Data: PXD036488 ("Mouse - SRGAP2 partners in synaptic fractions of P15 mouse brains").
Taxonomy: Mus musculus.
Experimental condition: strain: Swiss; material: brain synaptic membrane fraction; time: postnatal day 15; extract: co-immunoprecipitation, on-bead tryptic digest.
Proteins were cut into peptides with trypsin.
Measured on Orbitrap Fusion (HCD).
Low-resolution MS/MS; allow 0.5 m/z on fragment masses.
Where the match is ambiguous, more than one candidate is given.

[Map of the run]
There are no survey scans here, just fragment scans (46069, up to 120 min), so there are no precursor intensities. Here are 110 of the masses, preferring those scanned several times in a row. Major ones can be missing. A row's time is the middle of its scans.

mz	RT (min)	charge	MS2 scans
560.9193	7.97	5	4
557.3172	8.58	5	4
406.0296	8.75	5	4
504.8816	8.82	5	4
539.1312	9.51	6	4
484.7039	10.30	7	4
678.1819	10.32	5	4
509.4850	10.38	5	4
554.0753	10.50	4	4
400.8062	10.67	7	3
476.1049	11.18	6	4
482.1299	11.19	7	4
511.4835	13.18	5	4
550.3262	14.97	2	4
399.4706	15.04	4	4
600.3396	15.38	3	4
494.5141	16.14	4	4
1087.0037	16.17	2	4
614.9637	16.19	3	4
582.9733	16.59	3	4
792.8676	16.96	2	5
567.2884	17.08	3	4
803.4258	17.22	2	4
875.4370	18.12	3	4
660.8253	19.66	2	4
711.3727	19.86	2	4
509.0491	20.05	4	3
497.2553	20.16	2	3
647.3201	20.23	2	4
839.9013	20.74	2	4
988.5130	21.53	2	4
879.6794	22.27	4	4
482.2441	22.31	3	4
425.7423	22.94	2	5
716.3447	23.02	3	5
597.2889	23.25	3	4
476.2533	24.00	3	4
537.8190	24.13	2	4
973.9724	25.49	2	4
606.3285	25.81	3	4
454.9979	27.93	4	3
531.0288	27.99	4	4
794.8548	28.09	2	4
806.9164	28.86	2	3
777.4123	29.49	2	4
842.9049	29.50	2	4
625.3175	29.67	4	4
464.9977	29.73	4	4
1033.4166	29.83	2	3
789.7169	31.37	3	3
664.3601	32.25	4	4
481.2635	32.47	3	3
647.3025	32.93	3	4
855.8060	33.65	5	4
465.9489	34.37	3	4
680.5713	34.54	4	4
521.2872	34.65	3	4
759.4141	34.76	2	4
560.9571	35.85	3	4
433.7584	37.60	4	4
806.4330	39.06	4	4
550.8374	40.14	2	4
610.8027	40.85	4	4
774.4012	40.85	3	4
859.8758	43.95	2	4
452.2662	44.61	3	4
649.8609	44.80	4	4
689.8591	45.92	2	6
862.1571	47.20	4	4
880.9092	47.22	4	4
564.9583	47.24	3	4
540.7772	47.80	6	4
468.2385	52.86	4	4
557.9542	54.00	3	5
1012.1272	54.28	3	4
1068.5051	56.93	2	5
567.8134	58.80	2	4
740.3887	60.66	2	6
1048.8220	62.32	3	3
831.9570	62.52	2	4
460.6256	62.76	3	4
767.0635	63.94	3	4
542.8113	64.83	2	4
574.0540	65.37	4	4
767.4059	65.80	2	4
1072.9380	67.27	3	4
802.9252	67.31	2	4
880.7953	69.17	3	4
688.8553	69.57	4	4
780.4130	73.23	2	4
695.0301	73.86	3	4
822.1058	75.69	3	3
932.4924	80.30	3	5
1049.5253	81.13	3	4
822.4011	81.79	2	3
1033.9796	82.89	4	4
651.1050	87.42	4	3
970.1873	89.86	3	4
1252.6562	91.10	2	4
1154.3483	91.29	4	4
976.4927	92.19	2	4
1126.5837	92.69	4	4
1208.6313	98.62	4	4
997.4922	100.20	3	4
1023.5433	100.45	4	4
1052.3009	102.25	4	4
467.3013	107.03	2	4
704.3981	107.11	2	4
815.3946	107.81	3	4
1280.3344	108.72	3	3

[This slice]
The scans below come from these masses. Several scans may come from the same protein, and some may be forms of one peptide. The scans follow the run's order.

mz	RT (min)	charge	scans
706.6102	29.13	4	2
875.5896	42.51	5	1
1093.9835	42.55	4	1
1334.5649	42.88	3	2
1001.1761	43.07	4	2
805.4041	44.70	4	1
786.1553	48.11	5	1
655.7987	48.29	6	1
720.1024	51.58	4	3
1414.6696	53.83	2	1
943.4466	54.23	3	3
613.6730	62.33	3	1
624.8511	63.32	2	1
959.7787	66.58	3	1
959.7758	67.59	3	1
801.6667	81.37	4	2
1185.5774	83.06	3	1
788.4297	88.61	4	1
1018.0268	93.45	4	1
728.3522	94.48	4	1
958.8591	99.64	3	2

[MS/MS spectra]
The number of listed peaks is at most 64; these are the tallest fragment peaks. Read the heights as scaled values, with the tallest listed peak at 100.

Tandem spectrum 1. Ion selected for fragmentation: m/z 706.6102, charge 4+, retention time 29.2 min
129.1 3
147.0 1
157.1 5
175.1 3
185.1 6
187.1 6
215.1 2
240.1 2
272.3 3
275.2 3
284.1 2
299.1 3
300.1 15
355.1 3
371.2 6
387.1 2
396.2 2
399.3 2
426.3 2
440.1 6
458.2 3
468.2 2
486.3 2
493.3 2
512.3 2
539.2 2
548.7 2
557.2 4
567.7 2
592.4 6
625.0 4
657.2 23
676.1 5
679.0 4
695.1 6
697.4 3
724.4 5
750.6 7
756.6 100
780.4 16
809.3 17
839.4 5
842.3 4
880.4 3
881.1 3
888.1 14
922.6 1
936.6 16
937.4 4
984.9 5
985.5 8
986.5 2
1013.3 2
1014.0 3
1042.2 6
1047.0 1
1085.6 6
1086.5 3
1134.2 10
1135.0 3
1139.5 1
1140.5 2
Ion assignments: 175.1 y1 | 458.2 y4 | 679.0 y13^2 | 839.4 y16^2 | 888.1 y17^2 | 657.2 y19^3 | 1042.2 y21^2 | 1085.6 y22^2 | 1134.2 y23^2 | 756.6 y23^3 | 809.3 y25^3 | 185.1 b2 | 300.1 b3 | 399.3 b4 | 486.3 b5 | 557.2 b6 | 440.1 y4-H2O | 272.3 a3 | 780.4 b9-H2O or y24^3 | 936.6 y18^2 or b20^2
Interpretation: LADVSAPSGGPPPPHSPYSGPPSRGSPVR (99%)
Protein: SRC kinase signaling inhibitor 1 (Srcin1, Q9QWI6)

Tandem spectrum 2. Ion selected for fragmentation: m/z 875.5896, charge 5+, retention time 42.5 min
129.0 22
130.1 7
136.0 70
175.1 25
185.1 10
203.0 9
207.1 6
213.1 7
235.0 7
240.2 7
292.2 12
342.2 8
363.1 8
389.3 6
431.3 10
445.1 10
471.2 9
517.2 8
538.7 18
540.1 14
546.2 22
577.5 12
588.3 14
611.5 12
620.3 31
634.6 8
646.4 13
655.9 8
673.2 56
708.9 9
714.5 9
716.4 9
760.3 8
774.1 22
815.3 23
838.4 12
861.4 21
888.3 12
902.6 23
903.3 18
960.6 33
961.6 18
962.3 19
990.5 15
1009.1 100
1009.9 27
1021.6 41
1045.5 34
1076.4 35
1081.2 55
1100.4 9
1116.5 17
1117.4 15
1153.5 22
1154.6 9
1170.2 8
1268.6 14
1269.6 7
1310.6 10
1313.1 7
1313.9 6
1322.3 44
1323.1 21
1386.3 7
Ion assignments: 175.1 y1 | 389.3 y3 | 517.2 y4 | 646.4 y5 | 861.4 y7 | 431.3 y7^2 | 990.5 y8 | 1153.5 y9 | 1268.6 y10 | 716.4 y11^2 | 774.1 y12^2 | 838.4 y13^2 | 960.6 y15^2 | 1009.1 y16^2 | 1081.2 y18^2 | 1116.5 y19^2 | 1322.3 y23^2 | 1386.3 y24^2 | 1021.6 y26^3 | 1045.5 y27^3 | 203.0 b2 | 445.1 b5 | 546.2 b6 | 815.3 b9 | 962.3 b10 | 1076.4 b11 | 538.7 b11^2 | 620.3 b12^2 | 1310.6 b13 | 655.9 b13^2 | 714.5 b20^3 | 1313.1 y23-H2O^2 | 136.0 Imm-Y | 1154.6 y9 isotope | 1269.6 y10 isotope
Interpretation: DSGGKTPGDFNYAYQKPENAAGSPDEEDYDYESQEKTIR via the M+2 peak (98%)
Protein: Microtubule-associated protein 1B (Map1b, P14873)

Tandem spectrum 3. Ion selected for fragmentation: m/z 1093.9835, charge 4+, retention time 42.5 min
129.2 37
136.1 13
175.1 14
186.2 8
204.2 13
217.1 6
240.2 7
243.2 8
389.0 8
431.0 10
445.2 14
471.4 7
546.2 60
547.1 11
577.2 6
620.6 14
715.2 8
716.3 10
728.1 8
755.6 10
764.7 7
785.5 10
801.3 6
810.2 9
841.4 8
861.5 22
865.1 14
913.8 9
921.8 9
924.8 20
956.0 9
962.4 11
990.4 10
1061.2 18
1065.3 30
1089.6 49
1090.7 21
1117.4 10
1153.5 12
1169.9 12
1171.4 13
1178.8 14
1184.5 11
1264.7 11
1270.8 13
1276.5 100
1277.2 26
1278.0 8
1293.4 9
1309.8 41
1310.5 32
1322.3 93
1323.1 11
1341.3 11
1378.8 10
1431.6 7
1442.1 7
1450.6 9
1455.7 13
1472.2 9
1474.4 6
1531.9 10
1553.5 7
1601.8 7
Ion assignments: 175.1 y1 | 861.5 y7 | 990.4 y8 | 1153.5 y9 | 577.2 y9^2 | 1431.6 y11 | 716.3 y11^2 | 1322.3 y23^2 | 1450.6 y25^2 | 1531.9 y26^2 | 1276.5 y33^3 | 1309.8 y34^3 | 445.2 b5 | 546.2 b6 | 962.4 b10 | 1310.5 b13 | 801.3 b15^2 | 913.8 b17^2 | 1178.8 b23^2 | 1171.4 b32^3 | 1264.7 y22-H2O^2 | 1169.9 b23-NH3^2 or b23-H2O^2 | 1089.6 prec-H2O^4 | 136.1 Imm-Y | 547.1 b6 isotope
Interpretation: DSGGKTPGDFNYAYQKPENAAGSPDEEDYDYESQEKTIR via the M+1 peak (85%)
Protein: Microtubule-associated protein 1B (Map1b, P14873)

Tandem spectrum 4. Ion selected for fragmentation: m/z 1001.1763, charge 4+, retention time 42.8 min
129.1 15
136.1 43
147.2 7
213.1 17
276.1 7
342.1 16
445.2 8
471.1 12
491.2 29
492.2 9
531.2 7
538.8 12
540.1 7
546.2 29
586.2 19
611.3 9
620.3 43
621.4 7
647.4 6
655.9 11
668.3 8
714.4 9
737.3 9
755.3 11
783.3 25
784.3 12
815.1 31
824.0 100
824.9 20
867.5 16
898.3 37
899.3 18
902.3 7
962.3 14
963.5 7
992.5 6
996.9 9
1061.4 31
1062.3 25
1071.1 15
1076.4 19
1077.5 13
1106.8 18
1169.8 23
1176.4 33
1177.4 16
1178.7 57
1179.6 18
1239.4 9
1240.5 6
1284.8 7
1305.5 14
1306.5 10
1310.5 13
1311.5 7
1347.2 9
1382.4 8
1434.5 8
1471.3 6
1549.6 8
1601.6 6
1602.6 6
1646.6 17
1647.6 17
Ion assignments: 147.2 y1 | 276.1 y2 | 491.2 y4 | 783.3 y6 | 898.3 y7 | 1061.4 y8 | 531.2 y8^2 | 1176.4 y9 | 1305.5 y10 | 1434.5 y11 | 1549.6 y12 | 1646.6 y13 | 824.0 y13^2 | 867.5 y14^2 | 1382.4 y24^2 | 445.2 b5 | 546.2 b6 | 962.3 b10 | 1076.4 b11 | 538.8 b11^2 | 1239.4 b12 | 1310.5 b13 | 655.9 b13^2 | 737.3 b14^2 | 1601.6 b15 | 1071.1 b20^2 | 714.4 b20^3 | 1106.8 b21^2 | 1178.7 b23^2 | 1284.8 b25^2 | 1471.3 b28^2 | 129.1 y1-H2O | 1169.8 b23-H2O^2 | 620.3 y5 or b12^2 | 996.9 prec-H2O^4 | 136.1 Imm-Y | 492.2 y4 isotope | 784.3 y6 isotope | 899.3 y7 isotope | 963.5 b10 isotope | 1062.3 y8 isotope | 1077.5 b11 isotope | 1177.4 y9 isotope | 1240.5 b12 isotope | 1306.5 y10 isotope | 1311.5 b13 isotope | 1602.6 b15 isotope | 1647.6 y13 isotope
Interpretation: DSGGKTPGDFNYAYQKPENAAGSPDEEDYDYESQEK (99%)
Protein: Microtubule-associated protein 1B (Map1b, P14873)

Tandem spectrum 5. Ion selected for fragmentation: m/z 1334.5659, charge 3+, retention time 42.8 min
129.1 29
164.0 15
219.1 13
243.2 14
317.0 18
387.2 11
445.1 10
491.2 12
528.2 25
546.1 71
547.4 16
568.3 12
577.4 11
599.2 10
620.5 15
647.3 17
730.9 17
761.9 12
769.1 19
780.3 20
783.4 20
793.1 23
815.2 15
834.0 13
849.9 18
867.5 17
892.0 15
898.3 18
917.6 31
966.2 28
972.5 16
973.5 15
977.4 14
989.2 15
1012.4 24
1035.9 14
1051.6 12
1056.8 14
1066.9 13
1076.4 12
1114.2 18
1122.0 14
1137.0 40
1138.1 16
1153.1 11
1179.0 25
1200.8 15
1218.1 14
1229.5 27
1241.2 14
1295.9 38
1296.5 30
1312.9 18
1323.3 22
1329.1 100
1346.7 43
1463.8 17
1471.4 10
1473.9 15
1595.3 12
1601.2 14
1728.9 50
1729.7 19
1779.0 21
The same neutral mass as scan 4, in a different charge state and at about the same time. The peaks in common include that scan's b6, b11, b23^2, b28^2, y4, y6, y7 and y14^2.
Ion assignments: 491.2 y4 | 783.4 y6 | 898.3 y7 | 867.5 y14^2 | 1137.0 y20^2 | 1200.8 y21^2 | 1346.7 y23^2 | 1463.8 y25^2 | 1728.9 y30^2 | 1153.1 y30^3 | 1779.0 y31^2 | 1229.5 y32^3 | 1296.5 y35^3 | 317.0 b4 | 445.1 b5 | 546.1 b6 | 815.2 b9 | 1076.4 b11 | 1179.0 b23^2 | 1471.4 b28^2 | 129.1 y1-H2O | 387.2 y3-NH3 | 528.2 b6-H2O | 1218.1 b24-H2O^2 | 1601.2 b30-H2O^2 | 620.5 b12^2 or y5
Interpretation: DSGGKTPGDFNYAYQKPENAAGSPDEEDYDYESQEK (90%)
Protein: Microtubule-associated protein 1B (Map1b, P14873)

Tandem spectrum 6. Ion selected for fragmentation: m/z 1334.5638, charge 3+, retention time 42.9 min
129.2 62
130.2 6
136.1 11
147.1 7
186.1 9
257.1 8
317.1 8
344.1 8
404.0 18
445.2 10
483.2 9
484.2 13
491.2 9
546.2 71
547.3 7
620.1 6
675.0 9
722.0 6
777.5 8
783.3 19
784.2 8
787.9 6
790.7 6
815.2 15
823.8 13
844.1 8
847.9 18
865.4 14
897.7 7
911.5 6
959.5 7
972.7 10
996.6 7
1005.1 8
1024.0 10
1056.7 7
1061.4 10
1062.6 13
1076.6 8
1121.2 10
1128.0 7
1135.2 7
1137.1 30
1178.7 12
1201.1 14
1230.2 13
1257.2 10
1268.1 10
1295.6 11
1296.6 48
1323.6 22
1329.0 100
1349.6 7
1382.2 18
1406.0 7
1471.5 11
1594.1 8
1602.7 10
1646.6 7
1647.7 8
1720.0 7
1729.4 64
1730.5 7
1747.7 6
The same precursor as scan 5 and at about the same time. The peaks in common include that scan's b9, b23^2, b28^2, y4, y6, y20^2, y21^2 and y35^3.
Ion assignments: 147.1 y1 | 404.0 y3 | 491.2 y4 | 783.3 y6 | 1061.4 y8 | 1646.6 y13 | 823.8 y13^2 | 1024.0 y18^2 | 1137.1 y20^2 | 1201.1 y21^2 | 1382.2 y24^2 | 1594.1 y27^2 | 1296.6 y35^3 | 317.1 b4 | 445.2 b5 | 546.2 b6 | 815.2 b9 | 865.4 b16^2 | 1135.2 b22^2 | 1178.7 b23^2 | 1471.5 b28^2 | 129.2 y1-H2O | 136.1 Imm-Y | 547.3 b6 isotope | 784.2 y6 isotope | 1647.7 y13 isotope
Interpretation: DSGGKTPGDFNYAYQKPENAAGSPDEEDYDYESQEK (90%)
Protein: Microtubule-associated protein 1B (Map1b, P14873)

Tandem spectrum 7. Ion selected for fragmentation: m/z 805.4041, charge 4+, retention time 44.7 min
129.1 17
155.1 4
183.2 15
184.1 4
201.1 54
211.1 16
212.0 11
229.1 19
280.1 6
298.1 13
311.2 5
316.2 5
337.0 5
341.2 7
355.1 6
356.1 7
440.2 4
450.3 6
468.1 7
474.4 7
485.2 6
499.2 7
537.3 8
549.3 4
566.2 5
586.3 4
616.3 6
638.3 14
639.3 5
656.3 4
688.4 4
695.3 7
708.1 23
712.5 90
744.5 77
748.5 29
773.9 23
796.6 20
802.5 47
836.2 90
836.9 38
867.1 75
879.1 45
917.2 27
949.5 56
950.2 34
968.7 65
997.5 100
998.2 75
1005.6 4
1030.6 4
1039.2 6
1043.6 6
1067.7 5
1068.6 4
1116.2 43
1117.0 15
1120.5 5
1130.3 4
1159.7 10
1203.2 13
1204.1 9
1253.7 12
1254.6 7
Ion assignments: 450.3 y4 | 537.3 y5 | 638.3 y6 | 474.4 y9^2 | 867.1 y17^2 | 1039.2 y20^2 | 1067.7 y21^2 | 712.5 y21^3 | 1116.2 y22^2 | 1159.7 y23^2 | 1203.2 y24^2 | 802.5 y24^3 | 1253.7 y25^2 | 879.1 y26^3 | 917.2 y27^3 | 949.5 y28^3 | 968.7 y29^3 | 997.5 y30^3 | 229.1 b2 | 316.2 b3 | 1043.6 y10-NH3 | 211.1 b2-H2O | 298.1 b3-H2O | 355.1 b4-H2O | 566.2 b6-H2O | 695.3 b7-H2O | 201.1 a2 | 836.2 b17^2 or y25^3 | 639.3 y6 isotope
Interpretation: EVSGPNETSSPGSEKPSGSRTSIPVLTSFGAR (99%)
Protein: SRC kinase signaling inhibitor 1 (Srcin1, Q9QWI6)

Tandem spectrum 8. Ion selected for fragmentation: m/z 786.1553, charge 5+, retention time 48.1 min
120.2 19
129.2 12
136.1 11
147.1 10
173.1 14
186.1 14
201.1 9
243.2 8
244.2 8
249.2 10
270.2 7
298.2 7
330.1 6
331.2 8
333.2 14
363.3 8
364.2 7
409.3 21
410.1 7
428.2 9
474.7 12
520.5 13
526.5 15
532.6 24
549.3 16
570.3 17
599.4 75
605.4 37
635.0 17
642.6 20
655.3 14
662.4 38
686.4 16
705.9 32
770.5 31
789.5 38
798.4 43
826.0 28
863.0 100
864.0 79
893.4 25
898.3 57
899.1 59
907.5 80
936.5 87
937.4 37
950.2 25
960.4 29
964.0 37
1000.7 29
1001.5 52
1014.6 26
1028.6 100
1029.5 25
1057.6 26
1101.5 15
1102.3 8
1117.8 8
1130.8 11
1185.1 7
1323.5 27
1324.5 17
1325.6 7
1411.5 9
Ion assignments: 409.3 y3 | 655.3 y5 | 960.4 y8 | 549.3 y9^2 | 1323.5 y11 | 662.4 y11^2 | 770.5 y13^2 | 936.5 y16^2 | 1057.6 y18^2 | 173.1 b3^2 | 798.4 b14^2 | 907.5 b16^2 | 964.0 b17^2 | 1028.6 b18^2 | 1130.8 b20^2 | 893.4 a8 | 120.2 Imm-F | 410.1 y3 isotope | 1324.5 y11 isotope
Interpretation: SRTPVQDHRSEQSSMSIEFGQESPEHSFAMDFSR (99%)
Protein: a variant or close relative of Microtubule-associated protein 1B (Map1b, P14873)

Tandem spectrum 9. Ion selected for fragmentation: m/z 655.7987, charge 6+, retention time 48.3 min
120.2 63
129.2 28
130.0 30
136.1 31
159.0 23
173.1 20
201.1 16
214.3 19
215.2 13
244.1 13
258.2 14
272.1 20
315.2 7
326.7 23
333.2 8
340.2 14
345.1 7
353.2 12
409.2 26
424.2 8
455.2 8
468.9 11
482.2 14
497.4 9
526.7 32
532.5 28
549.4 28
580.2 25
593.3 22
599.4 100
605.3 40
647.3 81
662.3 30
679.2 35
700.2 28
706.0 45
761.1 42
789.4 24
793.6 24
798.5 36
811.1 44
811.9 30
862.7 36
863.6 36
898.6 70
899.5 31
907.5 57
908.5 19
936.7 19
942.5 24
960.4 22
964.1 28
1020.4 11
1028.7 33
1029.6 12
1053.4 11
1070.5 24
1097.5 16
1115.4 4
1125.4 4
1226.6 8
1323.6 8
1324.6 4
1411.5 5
Ion assignments: 409.2 y3 | 960.4 y8 | 1097.5 y9 | 549.4 y9^2 | 1226.6 y10 | 1323.6 y11 | 662.3 y11^2 | 936.7 y16^2 | 244.1 b2 | 345.1 b3 | 173.1 b3^2 | 647.3 b11^2 | 798.5 b14^2 | 907.5 b16^2 | 964.1 b17^2 | 1028.7 b18^2 | 942.5 y8-H2O | 424.2 b4-H2O | 120.2 Imm-F | 1324.6 y11 isotope
Interpretation: SRTPVQDHRSEQSSMSIEFGQESPEHSFAMDFSR via the M+3 peak (90%)
Protein: a variant or close relative of Microtubule-associated protein 1B (Map1b, P14873)

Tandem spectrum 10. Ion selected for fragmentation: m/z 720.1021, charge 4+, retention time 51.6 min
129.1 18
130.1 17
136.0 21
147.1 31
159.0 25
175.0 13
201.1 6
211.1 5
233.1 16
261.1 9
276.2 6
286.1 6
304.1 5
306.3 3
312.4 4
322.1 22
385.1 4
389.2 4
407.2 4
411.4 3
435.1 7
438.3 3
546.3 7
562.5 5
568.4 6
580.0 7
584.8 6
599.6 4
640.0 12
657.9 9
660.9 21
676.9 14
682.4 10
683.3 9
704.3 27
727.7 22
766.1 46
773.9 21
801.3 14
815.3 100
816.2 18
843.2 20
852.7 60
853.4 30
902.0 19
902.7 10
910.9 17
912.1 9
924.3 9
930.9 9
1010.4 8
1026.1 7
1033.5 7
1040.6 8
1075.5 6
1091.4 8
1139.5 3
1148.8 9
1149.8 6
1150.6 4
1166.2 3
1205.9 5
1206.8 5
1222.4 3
Ion assignments: 147.1 y1 | 276.2 y2 | 568.4 y10^2 | 682.4 y12^2 | 773.9 y14^2 | 910.9 y16^2 | 1040.6 y18^2 | 1091.4 y19^2 | 727.7 y19^3 | 1148.8 y20^2 | 766.1 y20^3 | 852.7 y22^3 | 930.9 y24^3 | 175.0 b2 | 322.1 b3 | 435.1 b4 | 129.1 y1-H2O | 304.1 b3-H2O | 407.2 a4 | 815.3 y21^3 or b14^2 | 902.0 y23^3 or y16-H2O^2
Interpretation: SSM[Oxidation]LFDTMQHHLALNRDLTTSSVEK (99%)
Protein: Microtubule-associated protein 1B (Map1b, P14873)

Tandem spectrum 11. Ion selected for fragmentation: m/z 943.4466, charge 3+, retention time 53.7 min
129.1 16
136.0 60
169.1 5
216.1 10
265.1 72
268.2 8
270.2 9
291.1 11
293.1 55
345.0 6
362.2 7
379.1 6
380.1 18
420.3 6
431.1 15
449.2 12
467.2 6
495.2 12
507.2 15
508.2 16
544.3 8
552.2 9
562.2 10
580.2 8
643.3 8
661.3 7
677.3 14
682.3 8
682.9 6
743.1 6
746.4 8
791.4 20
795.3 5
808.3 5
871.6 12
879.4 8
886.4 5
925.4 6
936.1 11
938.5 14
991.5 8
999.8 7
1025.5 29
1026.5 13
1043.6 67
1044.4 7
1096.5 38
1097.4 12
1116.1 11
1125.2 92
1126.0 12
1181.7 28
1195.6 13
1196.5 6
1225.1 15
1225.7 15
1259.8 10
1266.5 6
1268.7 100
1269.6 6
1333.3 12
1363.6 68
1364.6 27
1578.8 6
Ion assignments: 291.1 y3 | 420.3 y4 | 507.2 y5 | 677.3 y7 | 791.4 y8 | 938.5 y9 | 1025.5 y10 | 1096.5 y11 | 1195.6 y12 | 1266.5 y13 | 1363.6 y14 | 682.3 y14^2 | 746.4 y15^2 | 1578.8 y16 | 871.6 y17^2 | 936.1 y18^2 | 999.8 y19^2 | 1043.6 y20^2 | 1125.2 y21^2 | 1181.7 y22^2 | 1225.1 y23^2 | 1268.7 y24^2 | 1333.3 y25^2 | 293.1 b2 | 380.1 b3 | 467.2 b4 | 580.2 b5 | 544.3 b9^2 | 129.1 y1-H2O | 216.1 y2-H2O | 1116.1 y21-H2O^2 | 1259.8 y24-H2O^2 | 362.2 b3-H2O | 449.2 b4-H2O | 562.2 b5-H2O | 808.3 b14-H2O^2 | 265.1 a2 | 552.2 a5 | 136.0 Imm-Y | 1026.5 y10 isotope | 1097.4 y11 isotope | 1196.5 y12 isotope | 1364.6 y14 isotope
Interpretation: YESSLYSQEYSKPAVASFNGLSEGSK (99%)
Protein: Microtubule-associated protein 1B (Map1b, P14873)

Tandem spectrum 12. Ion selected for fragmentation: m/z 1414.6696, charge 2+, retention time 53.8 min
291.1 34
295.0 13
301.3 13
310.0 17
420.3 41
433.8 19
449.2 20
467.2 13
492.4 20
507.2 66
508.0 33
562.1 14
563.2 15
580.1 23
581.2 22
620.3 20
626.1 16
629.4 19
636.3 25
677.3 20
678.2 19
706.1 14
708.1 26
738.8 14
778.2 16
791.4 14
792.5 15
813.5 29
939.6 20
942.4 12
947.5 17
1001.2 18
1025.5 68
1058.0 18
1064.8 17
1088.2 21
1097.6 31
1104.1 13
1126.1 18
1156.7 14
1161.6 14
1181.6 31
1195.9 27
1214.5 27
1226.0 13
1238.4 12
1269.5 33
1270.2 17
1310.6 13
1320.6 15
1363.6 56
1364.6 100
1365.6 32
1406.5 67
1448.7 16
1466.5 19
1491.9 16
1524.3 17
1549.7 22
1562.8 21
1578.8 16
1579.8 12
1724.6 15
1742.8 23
Same neutral mass as scan 11, in a different charge state and at about the same time. Recurring here: that scan's y4, y5, y7, y8, y10, y14, y16 and y22^2.
Ion assignments: 291.1 y3 | 420.3 y4 | 507.2 y5 | 620.3 y6 | 677.3 y7 | 791.4 y8 | 1025.5 y10 | 1363.6 y14 | 1491.9 y15 | 1578.8 y16 | 1181.6 y22^2 | 467.2 b4 | 580.1 b5 | 1562.8 b13 | 1161.6 b21^2 | 1269.5 b23^2 | 449.2 b4-H2O | 562.1 b5-H2O | 1320.6 b11-NH3 | 1448.7 b12-NH3 | 1406.5 prec-NH3^2 | 1579.8 y16 isotope
Interpretation: YESSLYSQEYSKPAVASFNGLSEGSK (99%)
Protein: Microtubule-associated protein 1B (Map1b, P14873)

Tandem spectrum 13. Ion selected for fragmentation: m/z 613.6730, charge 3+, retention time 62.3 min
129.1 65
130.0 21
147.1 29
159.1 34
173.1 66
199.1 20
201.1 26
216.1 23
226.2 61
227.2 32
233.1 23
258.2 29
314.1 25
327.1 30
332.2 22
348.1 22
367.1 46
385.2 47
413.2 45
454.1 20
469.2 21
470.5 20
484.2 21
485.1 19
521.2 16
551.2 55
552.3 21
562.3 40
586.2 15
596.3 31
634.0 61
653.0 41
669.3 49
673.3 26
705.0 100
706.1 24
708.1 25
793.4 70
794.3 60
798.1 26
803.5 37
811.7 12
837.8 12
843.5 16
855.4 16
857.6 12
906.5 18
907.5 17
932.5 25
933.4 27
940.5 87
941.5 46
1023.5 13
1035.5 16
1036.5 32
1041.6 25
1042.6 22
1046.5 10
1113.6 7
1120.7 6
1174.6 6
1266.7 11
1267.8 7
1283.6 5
Ion assignments: 147.1 y1 | 843.5 y7 | 940.5 y8 | 1041.6 y9 | 521.2 y9^2 | 1266.7 y11 | 634.0 y11^2 | 669.3 y12^2 | 705.0 y13^2 | 798.1 y15^2 | 855.4 y16^2 | 332.2 b3 | 129.1 y1-H2O | 469.2 y4-H2O | 314.1 b3-H2O | 413.2 b4-H2O | 484.2 b5-H2O | 470.5 y13^3 or y8^2 | 159.1 Imm-W | 941.5 y8 isotope | 1267.8 y11 isotope
Interpretation: EDSVAAPKTPWGINIIK (99%)
Protein: Rho GTPase-activating protein 23 (Arhgap23, Q69ZH9)

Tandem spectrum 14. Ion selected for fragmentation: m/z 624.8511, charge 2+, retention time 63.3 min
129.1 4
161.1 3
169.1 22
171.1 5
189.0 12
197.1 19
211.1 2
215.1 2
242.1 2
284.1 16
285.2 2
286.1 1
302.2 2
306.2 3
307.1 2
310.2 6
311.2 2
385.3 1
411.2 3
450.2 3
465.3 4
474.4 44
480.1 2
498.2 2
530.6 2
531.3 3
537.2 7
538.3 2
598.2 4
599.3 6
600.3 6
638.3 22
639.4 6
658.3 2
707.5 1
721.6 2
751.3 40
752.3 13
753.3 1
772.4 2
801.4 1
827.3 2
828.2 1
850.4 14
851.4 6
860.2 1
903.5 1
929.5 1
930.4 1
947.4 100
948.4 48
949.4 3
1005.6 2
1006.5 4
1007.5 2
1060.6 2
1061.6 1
Relative to scan 7, the neutral mass is about 1969.90 Da lighter. The peaks in common include that scan's y4, y5, y6 and y9^2.
Ion assignments: 450.2 y4 | 537.2 y5 | 638.3 y6 | 751.3 y7 | 850.4 y8 | 947.4 y9 | 474.4 y9^2 | 189.0 b2 | 171.1 b2-H2O | 284.1 b3-H2O | 161.1 a2 | 538.3 y5 isotope | 639.4 y6 isotope | 752.3 y7 isotope | 851.4 y8 isotope | 948.4 y9 isotope
Interpretation: TSIPVLTSFGAR (99%)
Protein: SRC kinase signaling inhibitor 1 (Srcin1, Q9QWI6)

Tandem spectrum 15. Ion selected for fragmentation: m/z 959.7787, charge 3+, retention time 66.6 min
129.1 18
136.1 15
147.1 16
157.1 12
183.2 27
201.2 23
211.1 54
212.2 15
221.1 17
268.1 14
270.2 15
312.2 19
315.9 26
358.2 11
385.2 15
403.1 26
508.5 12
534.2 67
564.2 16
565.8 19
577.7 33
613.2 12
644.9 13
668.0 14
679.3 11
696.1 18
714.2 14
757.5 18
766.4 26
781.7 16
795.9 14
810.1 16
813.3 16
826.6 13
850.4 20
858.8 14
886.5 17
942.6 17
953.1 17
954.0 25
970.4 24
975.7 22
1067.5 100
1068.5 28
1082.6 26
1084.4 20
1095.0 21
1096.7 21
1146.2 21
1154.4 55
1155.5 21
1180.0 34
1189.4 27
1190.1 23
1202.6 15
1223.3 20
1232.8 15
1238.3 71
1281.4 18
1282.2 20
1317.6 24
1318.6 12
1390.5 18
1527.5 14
Ion assignments: 147.1 y1 | 564.2 y6 | 679.3 y7 | 766.4 y8 | 970.4 y10 | 1067.5 y11 | 534.2 y11^2 | 1154.4 y12 | 577.7 y12^2 | 1317.6 y13 | 1527.5 y15 | 1082.6 y20^2 | 1238.3 y23^2 | 315.9 b3 | 403.1 b4 | 613.2 b6 | 714.2 b7 | 1096.7 b10 | 129.1 y1-H2O | 201.2 y2-NH3 | 1232.8 y24-H3PO4^2 | 385.2 b4-H2O | 1202.6 b23-H3PO4^2 | 1189.4 y23-H3PO4^2 or y22^2 | 1281.4 y24^2 or b25-H3PO4^2 | 954.0 prec-H2O^3 | 136.1 Imm-Y | 1068.5 y11 isotope | 1155.5 y12 isotope | 1318.6 y13 isotope
Interpretation: SDISPLTPRESS[Phospho]PLYSPGFSDSTSAAK (70%); or SDISPLTPRES[Phospho]SPLYSPGFSDSTSAAK (15%); or SDISPLT[Phospho]PRESSPLYSPGFSDSTSAAK (10%)
Localization is not certain.
Protein: Microtubule-associated protein 1B (Map1b, P14873)

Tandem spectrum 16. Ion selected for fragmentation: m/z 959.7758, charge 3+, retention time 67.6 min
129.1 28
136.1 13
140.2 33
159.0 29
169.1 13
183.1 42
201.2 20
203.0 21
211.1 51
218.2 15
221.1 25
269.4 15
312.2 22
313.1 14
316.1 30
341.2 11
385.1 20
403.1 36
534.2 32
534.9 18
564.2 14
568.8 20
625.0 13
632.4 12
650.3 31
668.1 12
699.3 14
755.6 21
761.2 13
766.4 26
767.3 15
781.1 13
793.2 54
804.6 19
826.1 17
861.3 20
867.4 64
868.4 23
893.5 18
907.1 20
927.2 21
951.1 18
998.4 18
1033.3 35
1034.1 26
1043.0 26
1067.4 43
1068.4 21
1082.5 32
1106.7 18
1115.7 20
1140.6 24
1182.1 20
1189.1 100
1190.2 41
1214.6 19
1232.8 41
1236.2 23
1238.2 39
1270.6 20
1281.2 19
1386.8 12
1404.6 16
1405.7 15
Ion assignments: 218.2 y2 | 564.2 y6 | 766.4 y8 | 1067.4 y11 | 534.2 y11^2 | 699.3 y13^2 | 804.6 y15^2 | 1082.5 y20^2 | 1238.2 y23^2 | 203.0 b2 | 316.1 b3 | 403.1 b4 | 1270.6 b12 | 129.1 y1-H2O | 201.2 y2-NH3 | 568.8 y12-H3PO4^2 | 650.3 y13-H3PO4^2 | 907.1 y18-H3PO4^2 | 1140.6 y22-H3PO4^2 | 1232.8 y24-H3PO4^2 | 1386.8 y26-H2O^2 | 385.1 b4-H2O | 1189.1 y23-H3PO4^2 or y22^2 | 927.2 prec-H3PO4^3 | 136.1 Imm-Y | 767.3 y8 isotope | 1068.4 y11 isotope
Interpretation: SDISPLTPRESSPLYS[Phospho]PGFSDSTSAAK (95%)
Protein: Microtubule-associated protein 1B (Map1b, P14873)

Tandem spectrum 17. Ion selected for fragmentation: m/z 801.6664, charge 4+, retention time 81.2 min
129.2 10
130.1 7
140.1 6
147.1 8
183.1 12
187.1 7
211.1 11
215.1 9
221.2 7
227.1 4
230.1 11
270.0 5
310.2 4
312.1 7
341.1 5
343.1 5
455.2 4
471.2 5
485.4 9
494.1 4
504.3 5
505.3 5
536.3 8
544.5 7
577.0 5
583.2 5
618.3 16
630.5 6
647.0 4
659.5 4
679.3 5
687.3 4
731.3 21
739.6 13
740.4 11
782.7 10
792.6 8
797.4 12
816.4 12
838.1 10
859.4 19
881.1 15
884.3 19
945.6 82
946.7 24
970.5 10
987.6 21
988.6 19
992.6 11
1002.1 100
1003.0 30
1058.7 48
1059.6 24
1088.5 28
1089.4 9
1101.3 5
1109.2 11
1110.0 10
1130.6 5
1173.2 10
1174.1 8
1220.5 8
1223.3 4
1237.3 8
Ion assignments: 147.1 y1 | 504.3 y4 | 618.3 y5 | 731.3 y6 | 859.4 y7 | 987.6 y8 | 1088.5 y9 | 215.1 b2 | 970.5 b8 | 816.4 b13^2 | 881.1 b14^2 | 945.6 b15^2 | 1002.1 b16^2 | 1058.7 b17^2 | 1173.2 b19^2 | 782.7 b19^3 | 1237.3 b20^2 | 129.2 y1-H2O | 187.1 a2 | 797.4 prec-H2O^4 | 1089.4 y9 isotope
Interpretation: TLVEEERLRYLNDEELITQQLNDLEK (99%)
Protein: SRC kinase signaling inhibitor 1 (Srcin1, Q9QWI6)

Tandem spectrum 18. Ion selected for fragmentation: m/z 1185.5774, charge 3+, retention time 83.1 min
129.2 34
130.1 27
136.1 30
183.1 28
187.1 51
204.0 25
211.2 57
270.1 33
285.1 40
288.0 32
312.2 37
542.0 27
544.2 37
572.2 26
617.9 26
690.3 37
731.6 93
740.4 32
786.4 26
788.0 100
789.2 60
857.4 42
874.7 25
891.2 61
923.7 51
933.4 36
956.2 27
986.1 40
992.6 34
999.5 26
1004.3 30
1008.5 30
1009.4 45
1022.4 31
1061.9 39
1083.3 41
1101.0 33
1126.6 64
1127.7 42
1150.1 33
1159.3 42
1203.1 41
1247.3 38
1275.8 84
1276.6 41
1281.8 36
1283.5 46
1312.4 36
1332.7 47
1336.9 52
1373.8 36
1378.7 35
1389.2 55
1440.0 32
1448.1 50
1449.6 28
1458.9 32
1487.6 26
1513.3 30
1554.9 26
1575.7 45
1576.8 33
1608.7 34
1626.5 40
Ion assignments: 933.4 y8 | 1281.8 y11 | 788.0 y14^2 | 923.7 y17^2 | 1083.3 y20^2 | 1332.7 y25^2 | 1440.0 y27^2 | 891.2 b9 | 1004.3 b10 | 129.2 y1-H2O | 1487.6 y28-H2O^2 | 136.1 Imm-Y
Interpretation: GGTSPYNTLIAESVGFN[Deamidated]PSSPPVFNSPGSYREPK (50%); or GGTSPYNTLIAESVGFNPSSPPVFN[Deamidated]SPGSYREPK (25%)
Localization is not certain.
Protein: Adhesion G protein-coupled receptor L1 (Adgrl1, Q80TR1), if the peptide is right

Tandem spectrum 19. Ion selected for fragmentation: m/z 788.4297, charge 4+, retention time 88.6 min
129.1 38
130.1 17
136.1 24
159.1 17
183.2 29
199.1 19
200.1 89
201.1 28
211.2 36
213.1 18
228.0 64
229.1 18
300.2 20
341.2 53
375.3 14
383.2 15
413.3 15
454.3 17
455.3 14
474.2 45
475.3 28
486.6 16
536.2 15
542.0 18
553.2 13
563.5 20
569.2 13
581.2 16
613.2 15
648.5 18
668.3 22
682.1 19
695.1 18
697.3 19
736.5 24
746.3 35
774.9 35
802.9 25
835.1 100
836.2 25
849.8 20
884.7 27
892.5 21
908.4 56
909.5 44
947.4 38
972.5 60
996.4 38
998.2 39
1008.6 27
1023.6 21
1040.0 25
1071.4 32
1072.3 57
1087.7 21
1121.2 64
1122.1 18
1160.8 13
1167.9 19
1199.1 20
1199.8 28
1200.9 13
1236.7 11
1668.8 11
Ion assignments: 746.3 y6 | 972.5 y8 | 486.6 y8^2 | 1668.8 y14 | 835.1 y14^2 | 884.7 y15^2 | 998.2 y17^2 | 1071.4 y18^2 | 1121.2 y19^2 | 1199.1 y21^2 | 908.4 y24^3 | 228.0 b2 | 341.2 b3 | 1008.6 b10 | 129.1 y1-H2O | 892.5 b9-NH3 | 200.1 a2
Interpretation: NLISPDLGVVFLNVPENLKDPEPNIKM[Oxidation]K via the M+1 peak (75%); or NLISPDLGVVFLNVPENLKDPEP[Oxidation]NIKMK via the M+1 peak (10%)
Localization is not certain.
Protein: Microtubule-associated protein 1B (Map1b, P14873)

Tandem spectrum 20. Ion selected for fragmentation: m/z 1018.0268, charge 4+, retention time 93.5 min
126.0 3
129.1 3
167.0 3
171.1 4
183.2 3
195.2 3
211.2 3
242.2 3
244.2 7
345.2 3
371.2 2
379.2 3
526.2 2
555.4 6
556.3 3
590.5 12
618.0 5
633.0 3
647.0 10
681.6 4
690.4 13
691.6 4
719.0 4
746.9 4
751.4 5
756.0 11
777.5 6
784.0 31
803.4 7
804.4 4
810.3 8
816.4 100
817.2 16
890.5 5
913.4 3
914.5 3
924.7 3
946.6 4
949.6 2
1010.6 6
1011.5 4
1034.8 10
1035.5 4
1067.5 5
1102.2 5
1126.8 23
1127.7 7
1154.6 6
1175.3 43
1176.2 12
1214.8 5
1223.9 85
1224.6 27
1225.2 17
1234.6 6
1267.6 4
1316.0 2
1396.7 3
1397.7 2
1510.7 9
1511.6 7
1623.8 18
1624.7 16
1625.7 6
Ion assignments: 244.2 y2 | 345.2 y3 | 555.4 y5 | 913.4 y9 | 1010.6 y10 | 1067.5 y11 | 1154.6 y12 | 1267.6 y13 | 1396.7 y14 | 1034.8 y20^2 | 690.4 y20^3 | 1126.8 y22^2 | 1175.3 y23^2 | 784.0 y23^3 | 1223.9 y24^2 | 816.4 y24^3 | 171.1 b2 | 242.2 b3 | 371.2 b4 | 1234.6 b12 | 618.0 b12^2 | 1510.7 b14 | 756.0 b14^2 | 1623.8 b15 | 129.1 y1-H2O | 556.3 y5 isotope | 1011.5 y10 isotope | 1397.7 y14 isotope | 1511.6 b14 isotope
Interpretation: VAAETDFSKGLDFEIPPPSPPLNLHELSGPAEGTPLTPK (99%)
Protein: SRC kinase signaling inhibitor 1 (Srcin1, Q9QWI6)

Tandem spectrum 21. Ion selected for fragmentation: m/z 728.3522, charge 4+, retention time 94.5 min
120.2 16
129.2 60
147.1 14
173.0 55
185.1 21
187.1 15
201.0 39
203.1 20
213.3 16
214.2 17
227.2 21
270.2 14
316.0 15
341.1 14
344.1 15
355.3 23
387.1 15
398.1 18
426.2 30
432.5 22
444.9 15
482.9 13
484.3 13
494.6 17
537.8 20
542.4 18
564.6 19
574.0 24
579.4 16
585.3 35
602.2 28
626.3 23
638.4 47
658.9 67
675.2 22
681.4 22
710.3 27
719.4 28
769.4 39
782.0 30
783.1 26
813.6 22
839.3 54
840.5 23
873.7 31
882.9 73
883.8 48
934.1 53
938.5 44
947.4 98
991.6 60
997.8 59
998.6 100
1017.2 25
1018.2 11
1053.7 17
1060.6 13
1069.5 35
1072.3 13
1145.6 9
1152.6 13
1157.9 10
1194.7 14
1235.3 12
Ion assignments: 602.2 y5 | 658.9 y11^2 | 782.0 y13^2 | 839.3 y14^2 | 882.9 y15^2 | 947.4 y16^2 | 997.8 y17^2 | 1194.7 y20^2 | 355.3 b3 | 426.2 b4 | 638.4 b6 | 769.4 b7 | 574.0 b10^2 | 675.2 b12^2 | 1152.6 y10-NH3 | 585.3 y10^2 or y5-NH3
Interpretation: KILAPDMFTESDDMFAAYFDSARLR (99%)
Protein: Serine/threonine-protein kinase PRP4 homolog (Prp4k, Q61136)

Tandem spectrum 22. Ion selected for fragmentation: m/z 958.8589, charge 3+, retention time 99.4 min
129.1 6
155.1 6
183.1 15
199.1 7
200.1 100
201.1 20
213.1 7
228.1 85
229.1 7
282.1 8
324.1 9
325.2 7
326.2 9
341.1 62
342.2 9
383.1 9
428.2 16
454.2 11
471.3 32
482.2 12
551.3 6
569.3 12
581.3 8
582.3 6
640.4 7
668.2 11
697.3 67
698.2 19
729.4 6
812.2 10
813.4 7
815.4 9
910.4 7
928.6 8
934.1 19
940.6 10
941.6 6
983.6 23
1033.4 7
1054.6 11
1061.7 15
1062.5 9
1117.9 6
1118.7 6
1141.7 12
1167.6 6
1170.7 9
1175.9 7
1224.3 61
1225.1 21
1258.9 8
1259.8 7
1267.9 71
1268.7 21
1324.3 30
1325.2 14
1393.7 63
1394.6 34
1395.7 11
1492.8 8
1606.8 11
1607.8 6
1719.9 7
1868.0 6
Ion assignments: 471.3 y4 | 697.3 y6 | 812.2 y7 | 940.6 y8 | 1167.6 y10 | 1393.7 y12 | 1492.8 y13 | 1606.8 y14 | 1719.9 y15 | 934.1 y16^2 | 983.6 y17^2 | 1061.7 y19^2 | 1117.9 y20^2 | 1175.9 y21^2 | 1224.3 y22^2 | 1267.9 y23^2 | 1324.3 y24^2 | 228.1 b2 | 341.1 b3 | 428.2 b4 | 640.4 b6 | 129.1 y1-H2O | 454.2 y4-NH3 | 324.1 b3-NH3 | 200.1 a2 | 698.2 y6 isotope | 941.6 y8 isotope | 1394.6 y12 isotope | 1607.8 y14 isotope
Interpretation: NLISPDLGVVFLNVPENLKDPEPNIK (99%)
Protein: Microtubule-associated protein 1B (Map1b, P14873)

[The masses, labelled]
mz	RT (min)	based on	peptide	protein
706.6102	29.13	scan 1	LADVSAPSGGPPPPHSPYSGPPSRGSPVR	Srcin1
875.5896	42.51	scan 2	DSGGKTPGDFNYAYQKPENAAGSPDEEDYDYESQEKTIR via the M+2 peak	Map1b
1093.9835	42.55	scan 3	DSGGKTPGDFNYAYQKPENAAGSPDEEDYDYESQEKTIR via the M+1 peak	Map1b
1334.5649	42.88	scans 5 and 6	DSGGKTPGDFNYAYQKPENAAGSPDEEDYDYESQEK	Map1b
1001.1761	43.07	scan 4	DSGGKTPGDFNYAYQKPENAAGSPDEEDYDYESQEK	Map1b
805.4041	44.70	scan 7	EVSGPNETSSPGSEKPSGSRTSIPVLTSFGAR	Srcin1
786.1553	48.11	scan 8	SRTPVQDHRSEQSSMSIEFGQESPEHSFAMDFSR	a variant or close relative of Map1b
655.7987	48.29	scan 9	SRTPVQDHRSEQSSMSIEFGQESPEHSFAMDFSR via the M+3 peak	a variant or close relative of Map1b
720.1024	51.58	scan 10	SSM[Oxidation]LFDTMQHHLALNRDLTTSSVEK	Map1b
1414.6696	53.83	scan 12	YESSLYSQEYSKPAVASFNGLSEGSK	Map1b
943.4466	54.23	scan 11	YESSLYSQEYSKPAVASFNGLSEGSK	Map1b
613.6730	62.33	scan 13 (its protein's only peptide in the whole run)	EDSVAAPKTPWGINIIK	Arhgap23 (rests on one peptide)
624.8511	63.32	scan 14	TSIPVLTSFGAR	Srcin1
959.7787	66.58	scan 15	SDISPLTPRESS[Phospho]PLYSPGFSDSTSAAK (site uncertain)	Map1b
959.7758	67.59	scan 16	SDISPLTPRESSPLYS[Phospho]PGFSDSTSAAK	Map1b
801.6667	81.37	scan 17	TLVEEERLRYLNDEELITQQLNDLEK	Srcin1
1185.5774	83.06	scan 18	GGTSPYNTLIAESVGFN[Deamidated]PSSPPVFNSPGSYREPK (uncertain)	Adgrl1, if the peptide is right
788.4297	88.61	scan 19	NLISPDLGVVFLNVPENLKDPEPNIKM[Oxidation]K via the M+1 peak (site uncertain)	Map1b
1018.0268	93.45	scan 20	VAAETDFSKGLDFEIPPPSPPLNLHELSGPAEGTPLTPK	Srcin1
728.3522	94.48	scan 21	KILAPDMFTESDDMFAAYFDSARLR	Prp4k
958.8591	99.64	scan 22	NLISPDLGVVFLNVPENLKDPEPNIK	Map1b

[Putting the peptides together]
- Scans 1, 7, 14, 17 and 20: 5 peptides of SRC kinase signaling inhibitor 1 (Srcin1, Q9QWI6). These scans cover residues 544-572, 780-805, 915-953 and 1213-1244 of its 1250 residues.
- Scans 2, 3, 4, 5, 6, 8, 9, 10, 11, 12, 15, 16, 19 and 22: 8 peptides of Microtubule-associated protein 1B (Map1b, P14873) or of its close relatives.